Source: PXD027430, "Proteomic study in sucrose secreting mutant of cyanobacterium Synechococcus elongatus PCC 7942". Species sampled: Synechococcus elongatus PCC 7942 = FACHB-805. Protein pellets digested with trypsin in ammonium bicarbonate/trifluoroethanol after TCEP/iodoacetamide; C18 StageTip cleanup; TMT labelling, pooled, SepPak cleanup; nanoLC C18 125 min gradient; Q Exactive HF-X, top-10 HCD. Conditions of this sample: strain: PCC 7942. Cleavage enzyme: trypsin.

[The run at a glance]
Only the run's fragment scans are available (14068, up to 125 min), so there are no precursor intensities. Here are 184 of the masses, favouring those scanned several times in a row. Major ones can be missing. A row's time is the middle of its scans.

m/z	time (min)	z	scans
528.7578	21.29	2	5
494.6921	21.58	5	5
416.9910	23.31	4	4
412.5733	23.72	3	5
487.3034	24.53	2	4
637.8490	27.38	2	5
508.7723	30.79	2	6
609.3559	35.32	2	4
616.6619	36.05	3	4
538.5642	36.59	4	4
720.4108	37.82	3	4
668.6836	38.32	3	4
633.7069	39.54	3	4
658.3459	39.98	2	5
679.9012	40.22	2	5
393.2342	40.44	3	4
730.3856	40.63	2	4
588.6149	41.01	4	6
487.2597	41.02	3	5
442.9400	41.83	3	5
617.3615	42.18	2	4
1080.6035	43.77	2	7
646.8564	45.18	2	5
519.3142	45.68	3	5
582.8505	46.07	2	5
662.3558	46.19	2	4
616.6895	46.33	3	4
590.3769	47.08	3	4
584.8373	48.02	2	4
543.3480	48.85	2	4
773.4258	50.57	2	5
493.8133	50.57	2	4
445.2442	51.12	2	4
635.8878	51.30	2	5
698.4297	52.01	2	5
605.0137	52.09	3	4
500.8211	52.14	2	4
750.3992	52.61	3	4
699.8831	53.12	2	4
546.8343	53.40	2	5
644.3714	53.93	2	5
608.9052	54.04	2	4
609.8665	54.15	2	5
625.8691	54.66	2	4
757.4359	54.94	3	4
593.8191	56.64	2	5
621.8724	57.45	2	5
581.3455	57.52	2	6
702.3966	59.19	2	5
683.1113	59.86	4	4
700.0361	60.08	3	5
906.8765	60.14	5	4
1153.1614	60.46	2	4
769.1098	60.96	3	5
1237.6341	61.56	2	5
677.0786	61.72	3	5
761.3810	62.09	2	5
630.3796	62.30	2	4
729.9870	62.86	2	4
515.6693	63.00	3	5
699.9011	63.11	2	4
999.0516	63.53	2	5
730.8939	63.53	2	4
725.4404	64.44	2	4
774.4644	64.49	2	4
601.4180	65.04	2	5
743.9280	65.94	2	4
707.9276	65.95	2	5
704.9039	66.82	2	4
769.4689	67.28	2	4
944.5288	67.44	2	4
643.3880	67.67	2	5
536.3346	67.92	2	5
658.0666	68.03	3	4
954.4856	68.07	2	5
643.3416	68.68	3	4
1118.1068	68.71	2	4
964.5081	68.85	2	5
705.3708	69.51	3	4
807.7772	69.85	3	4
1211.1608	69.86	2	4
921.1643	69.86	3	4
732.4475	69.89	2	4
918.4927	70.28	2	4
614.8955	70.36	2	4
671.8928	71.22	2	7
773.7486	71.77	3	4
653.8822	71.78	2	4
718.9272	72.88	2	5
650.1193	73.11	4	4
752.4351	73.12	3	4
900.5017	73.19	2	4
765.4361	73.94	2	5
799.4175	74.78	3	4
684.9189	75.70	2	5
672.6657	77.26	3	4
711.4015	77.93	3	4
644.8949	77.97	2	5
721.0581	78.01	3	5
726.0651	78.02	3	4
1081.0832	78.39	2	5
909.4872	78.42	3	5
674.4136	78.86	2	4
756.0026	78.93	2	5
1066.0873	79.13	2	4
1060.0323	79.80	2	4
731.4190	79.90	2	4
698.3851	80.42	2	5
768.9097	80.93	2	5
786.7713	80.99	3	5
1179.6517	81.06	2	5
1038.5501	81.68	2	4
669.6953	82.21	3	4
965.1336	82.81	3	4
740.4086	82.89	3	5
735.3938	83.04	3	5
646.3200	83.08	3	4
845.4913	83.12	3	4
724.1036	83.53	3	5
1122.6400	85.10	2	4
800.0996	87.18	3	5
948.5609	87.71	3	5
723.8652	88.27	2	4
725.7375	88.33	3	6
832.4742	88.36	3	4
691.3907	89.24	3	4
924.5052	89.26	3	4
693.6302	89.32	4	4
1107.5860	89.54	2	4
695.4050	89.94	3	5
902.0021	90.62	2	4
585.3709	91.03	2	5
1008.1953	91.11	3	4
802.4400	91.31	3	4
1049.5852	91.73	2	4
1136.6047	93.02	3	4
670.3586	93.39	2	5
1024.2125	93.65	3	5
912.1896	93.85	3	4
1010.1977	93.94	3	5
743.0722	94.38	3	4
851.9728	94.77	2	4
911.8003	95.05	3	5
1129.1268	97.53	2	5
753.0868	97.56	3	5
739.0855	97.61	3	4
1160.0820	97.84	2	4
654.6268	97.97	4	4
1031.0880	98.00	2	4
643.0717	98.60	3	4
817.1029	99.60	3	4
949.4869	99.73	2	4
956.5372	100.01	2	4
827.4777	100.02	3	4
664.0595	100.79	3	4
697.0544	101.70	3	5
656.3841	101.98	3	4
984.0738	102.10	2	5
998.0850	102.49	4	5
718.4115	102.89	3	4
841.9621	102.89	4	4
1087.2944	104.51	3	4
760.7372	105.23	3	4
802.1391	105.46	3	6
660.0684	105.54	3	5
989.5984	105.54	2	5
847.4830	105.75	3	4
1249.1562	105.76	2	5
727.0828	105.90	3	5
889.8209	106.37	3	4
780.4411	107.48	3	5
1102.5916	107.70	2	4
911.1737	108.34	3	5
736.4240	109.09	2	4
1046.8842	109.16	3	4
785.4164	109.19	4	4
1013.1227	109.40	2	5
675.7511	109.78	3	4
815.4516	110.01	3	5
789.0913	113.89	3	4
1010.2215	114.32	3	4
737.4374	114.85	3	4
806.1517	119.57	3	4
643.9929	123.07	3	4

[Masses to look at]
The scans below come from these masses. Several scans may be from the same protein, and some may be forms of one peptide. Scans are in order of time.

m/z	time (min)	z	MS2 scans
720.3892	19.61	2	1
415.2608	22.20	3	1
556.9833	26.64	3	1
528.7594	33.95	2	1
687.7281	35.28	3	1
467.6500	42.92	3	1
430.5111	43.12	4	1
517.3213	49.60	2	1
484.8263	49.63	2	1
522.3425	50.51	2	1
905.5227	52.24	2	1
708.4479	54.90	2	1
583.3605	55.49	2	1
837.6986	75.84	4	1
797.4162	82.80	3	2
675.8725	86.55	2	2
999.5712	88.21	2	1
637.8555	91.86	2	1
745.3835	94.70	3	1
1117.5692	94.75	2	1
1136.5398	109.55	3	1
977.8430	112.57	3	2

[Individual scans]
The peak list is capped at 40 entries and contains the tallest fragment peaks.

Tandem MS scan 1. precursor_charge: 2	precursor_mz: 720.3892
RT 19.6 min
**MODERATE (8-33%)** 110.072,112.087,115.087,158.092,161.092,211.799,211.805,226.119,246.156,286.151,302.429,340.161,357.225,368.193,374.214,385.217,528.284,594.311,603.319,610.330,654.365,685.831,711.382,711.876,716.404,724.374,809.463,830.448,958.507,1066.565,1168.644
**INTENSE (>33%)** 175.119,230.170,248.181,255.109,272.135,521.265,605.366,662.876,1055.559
Peak identities: Imm-R-NH3 at 112.087 | y1-NH3 at 158.092 | y1 at 175.119 | PQ internal at 226.119 | b2-NH3 at 255.109 | b2 at 272.135 | y2-NH3 at 286.151 | PQN internal at 340.161 | a3 at 357.225 | b3-NH3 at 368.193 | y3 at 374.214 | b3 at 385.217 | y9^2+ at 528.284 | y5 at 603.319 | b5 at 610.330 | y11-NH3^2+ at 654.365 | y11^2+ at 662.876 | prec-H2O^2+ at 711.382 | prec-NH3^2+ at 711.876 | y6 at 716.404 | b6 at 724.374 | y7 at 830.448 | y8 at 958.507 | y9 at 1055.559 | b9 at 1066.565 | y10 at 1168.644
Putative IDs:
1) DRLPQNLTQAQR - 0.99

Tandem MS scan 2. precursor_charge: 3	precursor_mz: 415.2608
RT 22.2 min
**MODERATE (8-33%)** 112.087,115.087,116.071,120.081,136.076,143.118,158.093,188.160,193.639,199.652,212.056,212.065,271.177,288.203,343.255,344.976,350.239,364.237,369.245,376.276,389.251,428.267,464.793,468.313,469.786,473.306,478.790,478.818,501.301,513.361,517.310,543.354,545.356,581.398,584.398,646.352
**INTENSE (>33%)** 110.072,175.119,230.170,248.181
Peak identities: Imm-R-NH3 at 112.087 | y1-NH3 at 158.093 | y1 at 175.119 | b1^2+ at 193.639 | intact tag at 230.170 | y2-NH3 at 271.177 | y2 at 288.203 | b4^2+ at 364.237 | y3 at 389.251 | b5^2+ at 428.267 | b2-NH3 at 468.313 | b6-H2O^2+ at 469.786 | b6^2+ at 478.790 | y4 at 517.310 | b3-NH3 at 581.398 | y5 at 646.352
Putative IDs:
1) [+229.1629]-RVIEQTLR - 0.99

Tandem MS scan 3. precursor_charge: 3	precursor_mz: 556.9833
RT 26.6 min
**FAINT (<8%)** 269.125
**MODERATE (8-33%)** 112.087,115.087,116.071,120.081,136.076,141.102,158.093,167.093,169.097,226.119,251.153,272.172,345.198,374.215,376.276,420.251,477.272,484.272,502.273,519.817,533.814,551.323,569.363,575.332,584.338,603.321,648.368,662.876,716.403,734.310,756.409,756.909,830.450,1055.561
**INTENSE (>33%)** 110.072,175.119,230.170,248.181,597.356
Against scan 1, the neutral mass is about 229.16 Da heavier. Recurring here: scan 1's y1, y3, y5, y6, y7, y9 and y11^2+.
Peak identities: Imm-R-NH3 at 112.087 | y1-NH3 at 158.093 | y1 at 175.119 | PQ internal at 226.119 | intact tag at 230.170 | b2^2+ at 251.153 | b1 at 345.198 | y3 at 374.215 | b5^2+ at 420.251 | b6^2+ at 477.272 | b2-NH3 at 484.272 | y4 at 502.273 | b7^2+ at 533.814 | b8-H2O^2+ at 575.332 | b8^2+ at 584.338 | b3-NH3 at 597.356 | y5 at 603.321 | b9^2+ at 648.368 | y11^2+ at 662.876 | y6 at 716.403 | y7 at 830.450 | y9 at 1055.561
Putative IDs:
1) [+229.1629]-DRLPQNLTQAQR - 0.99

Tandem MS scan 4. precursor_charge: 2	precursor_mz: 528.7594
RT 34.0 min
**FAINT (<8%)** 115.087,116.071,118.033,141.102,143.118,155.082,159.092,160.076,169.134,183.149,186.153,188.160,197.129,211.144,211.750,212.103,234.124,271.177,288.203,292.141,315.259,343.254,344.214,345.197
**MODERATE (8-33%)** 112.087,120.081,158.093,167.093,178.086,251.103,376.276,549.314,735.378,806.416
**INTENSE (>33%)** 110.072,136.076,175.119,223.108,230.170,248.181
Peak identities: none made
Putative IDs: unassigned

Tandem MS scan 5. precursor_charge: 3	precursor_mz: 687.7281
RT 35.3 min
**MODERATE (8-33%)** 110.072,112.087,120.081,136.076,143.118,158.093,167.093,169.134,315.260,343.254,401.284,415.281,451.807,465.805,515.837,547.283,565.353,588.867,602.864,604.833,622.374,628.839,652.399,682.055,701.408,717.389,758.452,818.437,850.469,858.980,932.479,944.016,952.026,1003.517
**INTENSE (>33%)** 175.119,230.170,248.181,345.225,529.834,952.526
Peak identities: Imm-R-NH3 at 112.087 | y1-NH3 at 158.093 | y1 at 175.119 | intact tag at 230.170 | a1 at 315.260 | b1 at 343.254 | y3 at 345.225 | b3^2+ at 415.281 | b4^2+ at 465.805 | b5^2+ at 529.834 | y5 at 547.283 | b6^2+ at 565.353 | b7^2+ at 622.374 | prec-NH3^3+ at 682.055 | b9^2+ at 701.408 | y7 at 717.389 | y8 at 818.437 | b12-NH3^2+ at 850.469 | b12^2+ at 858.980 | y9 at 932.479 | y10 at 1003.517
Putative IDs:
1) [+229.1629]-LK[+229.1629]ETQANTGLSDAVR - 0.99

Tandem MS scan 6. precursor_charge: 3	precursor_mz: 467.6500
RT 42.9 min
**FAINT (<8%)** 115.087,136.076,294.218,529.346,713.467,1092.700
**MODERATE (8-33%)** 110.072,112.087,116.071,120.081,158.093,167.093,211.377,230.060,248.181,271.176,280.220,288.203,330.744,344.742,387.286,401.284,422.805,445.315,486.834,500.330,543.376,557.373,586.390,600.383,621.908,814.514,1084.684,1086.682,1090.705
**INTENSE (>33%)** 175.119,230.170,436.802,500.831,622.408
Peak identities: Imm-R-NH3 at 112.087 | y1-NH3 at 158.093 | y1 at 175.119 | intact tag at 230.170 | y2-NH3 at 271.176 | y2 at 288.203 | b1^2+ at 294.218 | b2^2+ at 344.742 | y3 at 401.284 | b4^2+ at 436.802 | b5^2+ at 500.831 | y4 at 529.346 | b6^2+ at 557.373 | y5 at 600.383 | y6 at 713.467 | y7 at 814.514
Putative IDs:
1) [+229.1629]-K[+229.1629]TLAQLIR - 0.99

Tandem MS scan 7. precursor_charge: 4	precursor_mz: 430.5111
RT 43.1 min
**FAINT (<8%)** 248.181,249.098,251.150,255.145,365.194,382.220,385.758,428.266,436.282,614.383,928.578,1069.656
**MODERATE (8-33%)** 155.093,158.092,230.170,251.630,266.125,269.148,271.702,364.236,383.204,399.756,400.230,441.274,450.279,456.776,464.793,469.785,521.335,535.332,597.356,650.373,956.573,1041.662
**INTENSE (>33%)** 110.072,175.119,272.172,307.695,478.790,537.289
Peak identities: Imm-H at 110.072 | y1-NH3 at 158.092 | y1 at 175.119 | intact tag at 230.170 | LH internal at 251.150 | y2-NH3 at 255.145 | HQ internal at 266.125 | y4^2+ at 269.148 | y2 at 272.172 | b3^2+ at 307.695 | b4^2+ at 364.236 | y3-H2O at 382.220 | y3-NH3 at 383.204 | b5^2+ at 399.756 | y3 at 400.230 | b6-H2O^2+ at 441.274 | b6^2+ at 450.279 | b7-H2O^2+ at 469.785 | b7^2+ at 478.790 | b8^2+ at 535.332 | y4 at 537.289 | b3-NH3 at 597.356 | b3 at 614.383 | y5 at 650.373 | a7 at 928.578 | b7 at 956.573 | a8 at 1041.662 | b8 at 1069.656
Putative IDs:
1) [+229.1629]-RLDLATGLLHQPR - 0.99

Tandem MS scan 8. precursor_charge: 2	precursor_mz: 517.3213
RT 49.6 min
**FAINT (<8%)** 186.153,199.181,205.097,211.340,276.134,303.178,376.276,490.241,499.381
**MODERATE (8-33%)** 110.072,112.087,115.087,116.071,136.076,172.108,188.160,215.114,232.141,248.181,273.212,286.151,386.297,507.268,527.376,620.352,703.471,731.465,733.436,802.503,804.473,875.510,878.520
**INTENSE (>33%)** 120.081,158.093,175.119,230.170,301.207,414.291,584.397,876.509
Peak identities: Imm-R-NH3 at 112.087 | Imm-F at 120.081 | y1-NH3 at 158.093 | y1 at 175.119 | GF internal at 205.097 | y2-NH3 at 215.114 | intact tag at 230.170 | y2 at 232.141 | a1 at 273.212 | GFA internal at 276.134 | y3-NH3 at 286.151 | b1 at 301.207 | y3 at 303.178 | a2 at 386.297 | b2 at 414.291 | y5-NH3 at 490.241 | a3 at 499.381 | y5 at 507.268 | b3 at 527.376 | b4 at 584.397 | y6 at 620.352 | a5 at 703.471 | b5 at 731.465 | y7 at 733.436 | b6 at 802.503
Putative IDs:
1) [+229.1629]-ALIGFAGR - 0.99

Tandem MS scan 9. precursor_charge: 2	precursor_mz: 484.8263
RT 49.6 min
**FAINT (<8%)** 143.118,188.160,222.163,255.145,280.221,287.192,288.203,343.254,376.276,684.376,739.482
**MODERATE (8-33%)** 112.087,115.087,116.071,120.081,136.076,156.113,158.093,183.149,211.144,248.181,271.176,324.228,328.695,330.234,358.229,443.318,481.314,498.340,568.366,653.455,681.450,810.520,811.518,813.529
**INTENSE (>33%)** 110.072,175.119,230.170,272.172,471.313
Peak identities: Imm-R-NH3 at 112.087 | y1-NH3 at 158.093 | y1 at 175.119 | LP-CO internal at 183.149 | LP internal at 211.144 | intact tag at 230.170 | y2-NH3 at 271.176 | b1 at 287.192 | y2 at 288.203 | LPL internal at 324.228 | a2 at 330.234 | b2 at 358.229 | a3 at 443.318 | b3 at 471.313 | y4-NH3 at 481.314 | y4 at 498.340 | b4 at 568.366 | a5 at 653.455 | b5 at 681.450
Putative IDs:
1) [+229.1629]-GALPLLR - 0.99

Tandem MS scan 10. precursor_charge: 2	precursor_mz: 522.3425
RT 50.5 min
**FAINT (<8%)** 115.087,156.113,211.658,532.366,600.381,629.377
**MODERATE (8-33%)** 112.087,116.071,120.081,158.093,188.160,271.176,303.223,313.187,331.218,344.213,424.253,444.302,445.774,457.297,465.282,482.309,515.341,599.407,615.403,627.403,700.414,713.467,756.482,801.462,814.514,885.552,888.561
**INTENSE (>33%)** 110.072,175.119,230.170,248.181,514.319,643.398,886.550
Peak identities: Imm-R-NH3 at 112.087 | y1-NH3 at 158.093 | y1 at 175.119 | intact tag at 230.170 | y2-NH3 at 271.176 | a1 at 303.223 | LAQ internal at 313.187 | b1 at 331.218 | b2 at 444.302 | b3 at 515.341 | y5 at 600.381 | a4 at 615.403 | b4 at 643.398 | y6 at 713.467 | b5 at 756.482
Putative IDs:
1) [+229.1629]-TLAQLLR - 0.60
2) [+229.1629]-TLAQLIR - 0.40
These differ only by I and L, which have the same mass.
Probable co-eluting peptide: [+229.1629]-NLGLHTAFPPIR, charge 3, m/z 522.31; its peaks: b2 at 457.297 | y4 at 482.309 | b3 at 514.319 | b4 at 627.403 | y5 at 629.377 | y6 at 700.414 | y7 at 801.462

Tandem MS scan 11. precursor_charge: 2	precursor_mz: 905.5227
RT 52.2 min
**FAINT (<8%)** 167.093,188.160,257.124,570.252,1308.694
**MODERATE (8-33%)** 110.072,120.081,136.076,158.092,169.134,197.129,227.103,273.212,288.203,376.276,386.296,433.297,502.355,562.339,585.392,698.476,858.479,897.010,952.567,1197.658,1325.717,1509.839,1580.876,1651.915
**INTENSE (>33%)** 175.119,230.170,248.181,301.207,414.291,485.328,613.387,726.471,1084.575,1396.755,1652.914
Peak identities: y1-NH3 at 158.092 | y1 at 175.119 | PE internal at 227.103 | intact tag at 230.170 | QQ internal at 257.124 | a1 at 273.212 | y2 at 288.203 | b1 at 301.207 | a2 at 386.296 | b2 at 414.291 | b3 at 485.328 | PESQQ internal at 570.252 | a4 at 585.392 | b4 at 613.387 | a5 at 698.476 | b5 at 726.471 | y7 at 858.479 | prec-NH3^2+ at 897.010 | b7 at 952.567 | y9 at 1084.575 | y10 at 1197.658 | y11-NH3 at 1308.694 | y11 at 1325.717 | y12 at 1396.755 | y13 at 1509.839
Putative IDs:
1) [+229.1629]-ALAQLPESQQQVLR - 0.99

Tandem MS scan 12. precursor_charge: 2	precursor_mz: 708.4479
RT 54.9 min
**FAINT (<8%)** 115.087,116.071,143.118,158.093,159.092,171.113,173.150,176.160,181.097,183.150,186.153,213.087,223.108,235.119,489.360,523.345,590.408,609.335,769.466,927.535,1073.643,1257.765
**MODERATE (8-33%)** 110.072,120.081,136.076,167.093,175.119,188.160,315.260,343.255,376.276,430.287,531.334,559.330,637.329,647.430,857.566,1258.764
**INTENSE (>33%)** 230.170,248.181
Peak identities: intact tag at 230.170 | a1 at 315.260 | b1 at 343.255 | y1 at 376.276 | b2 at 430.287 | y2 at 489.360 | a3 at 531.334 | b3 at 559.330 | y3 at 590.408 | y4 at 647.430 | b5 at 769.466 | y6 at 857.566 | b7 at 927.535 | y8 at 1073.643
Putative IDs:
1) [+229.1629]-LSEPLGTIK[+229.1629] - 0.99

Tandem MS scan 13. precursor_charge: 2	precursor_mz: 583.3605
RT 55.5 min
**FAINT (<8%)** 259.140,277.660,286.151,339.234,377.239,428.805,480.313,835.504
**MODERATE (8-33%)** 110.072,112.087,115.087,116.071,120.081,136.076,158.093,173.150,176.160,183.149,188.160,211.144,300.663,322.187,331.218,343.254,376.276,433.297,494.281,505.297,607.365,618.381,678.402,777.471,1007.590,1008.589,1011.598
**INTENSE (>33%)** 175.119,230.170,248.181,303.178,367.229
Peak identities: Imm-R-NH3 at 112.087 | Imm-Y at 136.076 | y1-NH3 at 158.093 | y1 at 175.119 | intact tag at 230.170 | y2-NH3 at 259.140 | b1 at 331.218 | b2 at 494.281 | b3 at 607.365 | b4 at 678.402 | b5 at 777.471 | y7 at 835.504
Putative IDs:
1) [+229.1629]-TYLAVLTR - 0.99

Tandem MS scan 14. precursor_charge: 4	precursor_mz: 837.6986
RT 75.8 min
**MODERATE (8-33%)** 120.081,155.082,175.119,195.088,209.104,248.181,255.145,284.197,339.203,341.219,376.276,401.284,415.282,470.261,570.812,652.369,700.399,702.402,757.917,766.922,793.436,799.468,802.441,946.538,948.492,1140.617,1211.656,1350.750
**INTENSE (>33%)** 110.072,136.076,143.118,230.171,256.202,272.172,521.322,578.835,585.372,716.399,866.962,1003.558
Peak identities: Imm-H at 110.072 | Imm-F at 120.081 | Imm-Y at 136.076 | y1 at 175.119 | HG internal at 195.088 | AH internal at 209.104 | intact tag at 230.171 | y2-NH3 at 255.145 | y2 at 272.172 | b3^2+ at 415.282 | b5^2+ at 521.322 | y10^2+ at 570.812 | b6^2+ at 578.835 | y5 at 585.372 | b7^2+ at 652.369 | y6 at 700.399 | b8^2+ at 716.399 | b9-H2O^2+ at 757.917 | b9^2+ at 766.922 | b10-H2O^2+ at 793.436 | y7 at 799.468 | b10^2+ at 802.441 | b11^2+ at 866.962 | y8 at 946.538 | b12^2+ at 948.492 | y9 at 1003.558 | y10 at 1140.617 | y11 at 1211.656
Putative IDs:
1) [+229.1629]-EK[+229.1629]LPDDFQTAEYLQAHGFVDTIVPR - 0.99

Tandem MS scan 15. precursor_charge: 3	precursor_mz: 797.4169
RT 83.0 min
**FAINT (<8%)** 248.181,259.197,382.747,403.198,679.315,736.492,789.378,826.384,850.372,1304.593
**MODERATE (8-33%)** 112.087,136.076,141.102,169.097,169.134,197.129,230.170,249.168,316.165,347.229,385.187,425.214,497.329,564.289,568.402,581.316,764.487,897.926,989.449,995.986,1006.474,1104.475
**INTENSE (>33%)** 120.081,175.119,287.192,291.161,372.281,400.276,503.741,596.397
Peak identities: Imm-R-NH3 at 112.087 | Imm-F at 120.081 | Imm-Y at 136.076 | PA-CO internal at 141.102 | PA internal at 169.097 | PV-CO internal at 169.134 | y1 at 175.119 | PV internal at 197.129 | intact tag at 230.170 | a1 at 259.197 | b1 at 287.192 | y4^2+ at 291.161 | PAF internal at 316.165 | a2 at 372.281 | b2 at 400.276 | PAFS internal at 403.198 | b3 at 497.329 | y7^2+ at 503.741 | y4-NH3 at 564.289 | a4 at 568.402 | y4 at 581.316 | b4 at 596.397 | y5-NH3 at 679.315 | a6 at 736.492 | b6 at 764.487 | y6-NH3 at 826.384 | y15^2+ at 897.926 | y7-NH3 at 989.449 | y17^2+ at 995.986 | y7 at 1006.474 | y8-NH3 at 1104.475 | y10-NH3 at 1304.593
Putative IDs:
1) [+229.1629]-GIPVPAFSASLDYFDSYRR - 0.90

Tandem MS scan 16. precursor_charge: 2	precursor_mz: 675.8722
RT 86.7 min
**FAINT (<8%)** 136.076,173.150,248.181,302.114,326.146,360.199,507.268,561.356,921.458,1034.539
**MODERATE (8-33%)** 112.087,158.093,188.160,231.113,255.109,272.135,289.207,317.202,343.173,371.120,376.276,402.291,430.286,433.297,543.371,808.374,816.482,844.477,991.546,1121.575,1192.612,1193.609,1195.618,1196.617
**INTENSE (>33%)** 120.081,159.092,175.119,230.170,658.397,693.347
Peak identities: Imm-R-NH3 at 112.087 | Imm-F at 120.081 | y1-NH3 at 158.093 | Imm-W at 159.092 | y1 at 175.119 | intact tag at 230.170 | y2-NH3 at 272.135 | a1 at 289.207 | DW internal at 302.114 | b1 at 317.202 | y3-NH3 at 343.173 | y3 at 360.199 | a2 at 402.291 | b2 at 430.286 | y4 at 507.268 | b3 at 543.371 | b4 at 658.397 | y5 at 693.347 | y6 at 808.374 | a5 at 816.482 | b5 at 844.477 | y7 at 921.458 | b6 at 991.546 | y8 at 1034.539
Putative IDs:
1) [+229.1629]-SLLDWFANR - 0.99

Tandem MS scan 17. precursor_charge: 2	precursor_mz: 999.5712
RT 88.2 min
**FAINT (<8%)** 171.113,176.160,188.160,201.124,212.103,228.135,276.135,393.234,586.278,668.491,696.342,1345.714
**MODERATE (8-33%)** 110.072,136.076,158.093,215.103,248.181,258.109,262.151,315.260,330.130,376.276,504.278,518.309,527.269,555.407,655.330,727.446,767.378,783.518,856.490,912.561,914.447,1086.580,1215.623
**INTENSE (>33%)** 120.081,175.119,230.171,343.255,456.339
Peak identities: y1-NH3 at 158.093 | GL internal at 171.113 | y1 at 175.119 | TV internal at 201.124 | intact tag at 230.171 | y2 at 262.151 | a1 at 315.260 | b1 at 343.255 | b2 at 456.339 | y4 at 504.278 | b3 at 555.407 | b4 at 668.491 | b5 at 783.518 | b6 at 912.561 | y10 at 1086.580 | y11 at 1215.623
Putative IDs:
1) [+229.1629]-LLVLDEPTVGLDIESR - 0.99

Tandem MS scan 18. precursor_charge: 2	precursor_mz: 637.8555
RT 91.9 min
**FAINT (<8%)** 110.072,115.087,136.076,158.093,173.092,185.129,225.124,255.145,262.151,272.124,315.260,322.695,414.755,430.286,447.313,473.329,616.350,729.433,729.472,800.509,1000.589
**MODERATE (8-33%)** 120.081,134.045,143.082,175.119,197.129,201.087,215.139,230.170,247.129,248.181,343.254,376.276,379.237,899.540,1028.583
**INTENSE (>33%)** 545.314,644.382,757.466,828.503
Peak identities: AA-CO internal at 115.087 | y1 at 134.045 | AA internal at 143.082 | AE-CO internal at 173.092 | LA internal at 185.129 | AE internal at 201.087 | intact tag at 230.170 | y2 at 247.129 | AAE internal at 272.124 | a1 at 315.260 | b1 at 343.254 | b2 at 430.286 | b3 at 545.314 | b4 at 644.382 | a5 at 729.472 | b5 at 757.466 | a6 at 800.509 | b6 at 828.503 | b7 at 899.540 | a8 at 1000.589 | b8 at 1028.583
Putative IDs:
1) [+229.1629]-LSDVLAAELD - 0.99

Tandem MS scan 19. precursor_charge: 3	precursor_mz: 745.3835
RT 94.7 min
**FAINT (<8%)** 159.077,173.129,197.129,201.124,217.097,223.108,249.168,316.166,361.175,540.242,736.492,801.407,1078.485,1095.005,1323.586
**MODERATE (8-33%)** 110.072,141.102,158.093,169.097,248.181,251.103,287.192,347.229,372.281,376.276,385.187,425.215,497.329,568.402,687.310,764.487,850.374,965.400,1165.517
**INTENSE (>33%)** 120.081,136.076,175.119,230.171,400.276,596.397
Compared with scan 15, this peptide measures about 156.10 Da lighter. Recurring here: scan 15's b1, b2, b3, b4, b6 and y1. Moved by the same mass: that scan's y4 to 425.215 (y3 here), y7 to 850.374 (y6 here).
Peak identities: Imm-F at 120.081 | Imm-Y at 136.076 | PA-CO internal at 141.102 | y1-NH3 at 158.093 | SA internal at 159.077 | PA internal at 169.097 | SL-CO internal at 173.129 | y1 at 175.119 | PV internal at 197.129 | SL internal at 201.124 | SY-CO internal at 223.108 | intact tag at 230.171 | SY internal at 251.103 | b1 at 287.192 | PAF internal at 316.166 | a2 at 372.281 | b2 at 400.276 | y3 at 425.215 | b3 at 497.329 | y4 at 540.242 | a4 at 568.402 | b4 at 596.397 | y5 at 687.310 | a6 at 736.492 | b6 at 764.487 | y6 at 850.374 | y7 at 965.400 | y8 at 1078.485 | y9 at 1165.517 | y11 at 1323.586
Putative IDs:
1) [+229.1629]-GIPVPAFSASLDYFDSYR - 0.99

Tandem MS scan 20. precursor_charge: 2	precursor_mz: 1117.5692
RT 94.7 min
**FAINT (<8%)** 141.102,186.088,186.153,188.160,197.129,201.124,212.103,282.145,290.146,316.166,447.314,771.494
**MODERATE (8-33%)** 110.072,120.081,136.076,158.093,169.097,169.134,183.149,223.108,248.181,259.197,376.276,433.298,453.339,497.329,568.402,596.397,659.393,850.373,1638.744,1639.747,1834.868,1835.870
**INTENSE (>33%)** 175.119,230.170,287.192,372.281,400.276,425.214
Same neutral mass as scan 19, in a different charge state and at about the same time. Recurring here: that scan's b1, b2, b3, b4, y1, y3 and y6.
Peak identities: Imm-F at 120.081 | Imm-Y at 136.076 | PA-CO internal at 141.102 | y1-NH3 at 158.093 | PA internal at 169.097 | PV-CO internal at 169.134 | y1 at 175.119 | PV internal at 197.129 | SL internal at 201.124 | intact tag at 230.170 | a1 at 259.197 | b1 at 287.192 | PAF internal at 316.166 | a2 at 372.281 | b2 at 400.276 | y3 at 425.214 | b3 at 497.329 | a4 at 568.402 | b4 at 596.397 | y6 at 850.373 | y14 at 1638.744 | y14 iso1 at 1639.747 | y16 at 1834.868
Putative IDs:
1) [+229.1629]-GIPVPAFSASLDYFDSYR - 0.90

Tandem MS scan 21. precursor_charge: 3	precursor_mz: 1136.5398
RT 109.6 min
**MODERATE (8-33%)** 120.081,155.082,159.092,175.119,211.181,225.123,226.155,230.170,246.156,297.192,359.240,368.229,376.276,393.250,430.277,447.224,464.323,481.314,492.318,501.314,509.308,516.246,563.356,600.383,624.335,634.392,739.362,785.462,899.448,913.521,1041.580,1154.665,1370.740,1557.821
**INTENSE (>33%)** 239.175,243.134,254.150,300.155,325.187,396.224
Peak identities: Imm-F at 120.081 | Imm-W at 159.092 | y1 at 175.119 | b2-H2O at 225.123 | b2 at 243.134 | y2 at 246.156 | b3 at 300.155 | y3 at 359.240 | y4 at 430.277 | b4 at 447.224 | y5 at 501.314 | b5-H2O at 516.246 | y6 at 600.383 | y8 at 785.462 | y9 at 913.521 | y10 at 1041.580 | y11 at 1154.665 | y13 at 1370.740
Putative IDs:
1) [+42.0106]-SLGFSSPTGTSNSDDQDLWSELQQGQVAALAR - 0.90

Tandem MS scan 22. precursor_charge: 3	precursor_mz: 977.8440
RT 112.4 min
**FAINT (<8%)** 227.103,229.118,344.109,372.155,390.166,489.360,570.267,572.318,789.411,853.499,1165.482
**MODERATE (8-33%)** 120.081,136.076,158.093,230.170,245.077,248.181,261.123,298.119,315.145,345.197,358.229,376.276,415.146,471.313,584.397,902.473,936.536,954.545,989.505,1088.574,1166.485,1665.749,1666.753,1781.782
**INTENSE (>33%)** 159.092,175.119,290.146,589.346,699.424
Peak identities: Imm-F at 120.081 | y1-NH3 at 158.093 | Imm-W at 159.092 | y1 at 175.119 | ID internal at 229.118 | intact tag at 230.170 | DE internal at 245.077 | WQ internal at 315.145 | b1 at 358.229 | b2 at 471.313 | PGTWQ internal at 570.267 | y5-NH3 at 572.318 | b3 at 584.397 | y5 at 589.346 | b4 at 699.424 | b6 at 853.499 | y8 at 902.473 | b7-H2O at 936.536 | b7 at 954.545 | y9 at 989.505 | y10 at 1088.574
Putative IDs:
1) [+229.1629]-QLIDPGTWQFLDEAVSPTDPLGFR - 0.90

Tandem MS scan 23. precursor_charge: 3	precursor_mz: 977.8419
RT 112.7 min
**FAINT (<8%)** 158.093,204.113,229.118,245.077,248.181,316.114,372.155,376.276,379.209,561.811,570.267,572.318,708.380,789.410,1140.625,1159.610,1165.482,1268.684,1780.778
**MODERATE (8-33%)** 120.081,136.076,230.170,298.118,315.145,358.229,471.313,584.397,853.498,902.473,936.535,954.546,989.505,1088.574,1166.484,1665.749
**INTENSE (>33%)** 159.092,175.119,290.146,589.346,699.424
The same precursor as scan 22 and at about the same time. Recurring here: scan 22's b4, b6, b7, y1, y5, y8, y9 and y10.
Peak identities: Imm-F at 120.081 | y1-NH3 at 158.093 | Imm-W at 159.092 | y1 at 175.119 | ID internal at 229.118 | intact tag at 230.170 | DE internal at 245.077 | WQ internal at 315.145 | DEA internal at 316.114 | b1 at 358.229 | y3 at 379.209 | b2 at 471.313 | PGTWQ internal at 570.267 | y5-NH3 at 572.318 | b3 at 584.397 | y5 at 589.346 | b4 at 699.424 | b6 at 853.498 | y8 at 902.473 | b7-H2O at 936.535 | b7 at 954.546 | y9 at 989.505 | y10 at 1088.574 | b8 at 1140.625 | y11 at 1159.610 | b9 at 1268.684
Putative IDs:
1) [+229.1629]-QLIDPGTWQFLDEAVSPTDPLGFR - 0.99

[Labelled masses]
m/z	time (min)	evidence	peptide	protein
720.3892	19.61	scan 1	DRLPQNLTQAQR	gnd
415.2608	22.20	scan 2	[+229.1629]-RVIEQTLR	accD
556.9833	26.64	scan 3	[+229.1629]-DRLPQNLTQAQR	gnd
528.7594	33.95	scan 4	not assigned	-
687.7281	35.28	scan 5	[+229.1629]-LK[+229.1629]ETQANTGLSDAVR	accD
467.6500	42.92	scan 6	[+229.1629]-K[+229.1629]TLAQLIR	accD
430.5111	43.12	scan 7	[+229.1629]-RLDLATGLLHQPR	ATPase (Q31L91)
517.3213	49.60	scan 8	[+229.1629]-ALIGFAGR	accD
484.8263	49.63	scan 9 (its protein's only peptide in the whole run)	[+229.1629]-GALPLLR	Protein kinase domain-containing protein (Q31MB1) (rests on one peptide)
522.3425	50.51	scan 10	[+229.1629]-TLAQLLR (I or L uncertain)	accD (or a close relative)
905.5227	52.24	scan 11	[+229.1629]-ALAQLPESQQQVLR	Sigma-24 (FecI-like) (Q31LN5)
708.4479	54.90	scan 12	[+229.1629]-LSEPLGTIK[+229.1629]	Sigma-24 (FecI-like) (Q31LN5)
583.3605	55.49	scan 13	[+229.1629]-TYLAVLTR	Sigma-24 (FecI-like) (Q31LN5)
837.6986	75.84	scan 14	[+229.1629]-EK[+229.1629]LPDDFQTAEYLQAHGFVDTIVPR	accD
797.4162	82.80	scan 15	[+229.1629]-GIPVPAFSASLDYFDSYRR	gnd
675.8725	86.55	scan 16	[+229.1629]-SLLDWFANR	accD
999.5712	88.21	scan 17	[+229.1629]-LLVLDEPTVGLDIESR	ATPase (Q31L91)
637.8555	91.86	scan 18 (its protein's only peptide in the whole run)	[+229.1629]-LSDVLAAELD	PUCC protein (Q31MC7) (rests on one peptide)
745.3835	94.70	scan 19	[+229.1629]-GIPVPAFSASLDYFDSYR	gnd
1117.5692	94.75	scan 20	[+229.1629]-GIPVPAFSASLDYFDSYR	gnd
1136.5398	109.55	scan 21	[+42.0106]-SLGFSSPTGTSNSDDQDLWSELQQGQVAALAR	Sigma-24 (FecI-like) (Q31LN5)
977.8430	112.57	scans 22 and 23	[+229.1629]-QLIDPGTWQFLDEAVSPTDPLGFR	accD

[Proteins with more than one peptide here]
- Scans 1, 3, 15, 19 and 20: 3 peptides of 6-phosphogluconate dehydrogenase, decarboxylating (gnd, P21577). These scans cover residues 419-449 of its 471 residues.
- Scans 2, 5, 6, 8, 10, 14, 16, 22 and 23: 8 peptides of Acetyl-coenzyme A carboxylase carboxyl transferase subunit beta (accD, Q54776). These scans cover residues 2-10, 69-92, 101-115, 229-269 and 274-281 of its 305 residues. 1 of the peptides could also come from a close relative.
- Scans 7 and 17: 2 peptides of ATPase (Synpcc7942_2148, Q31L91). These scans cover residues 143-171 of its 340 residues.
- Scans 11, 12, 13 and 21: 4 peptides of Sigma-24 (FecI-like) (Synpcc7942_2004, Q31LN5). These scans cover residues 2-33, 84-91, 140-153 and 169-177 of its 196 residues.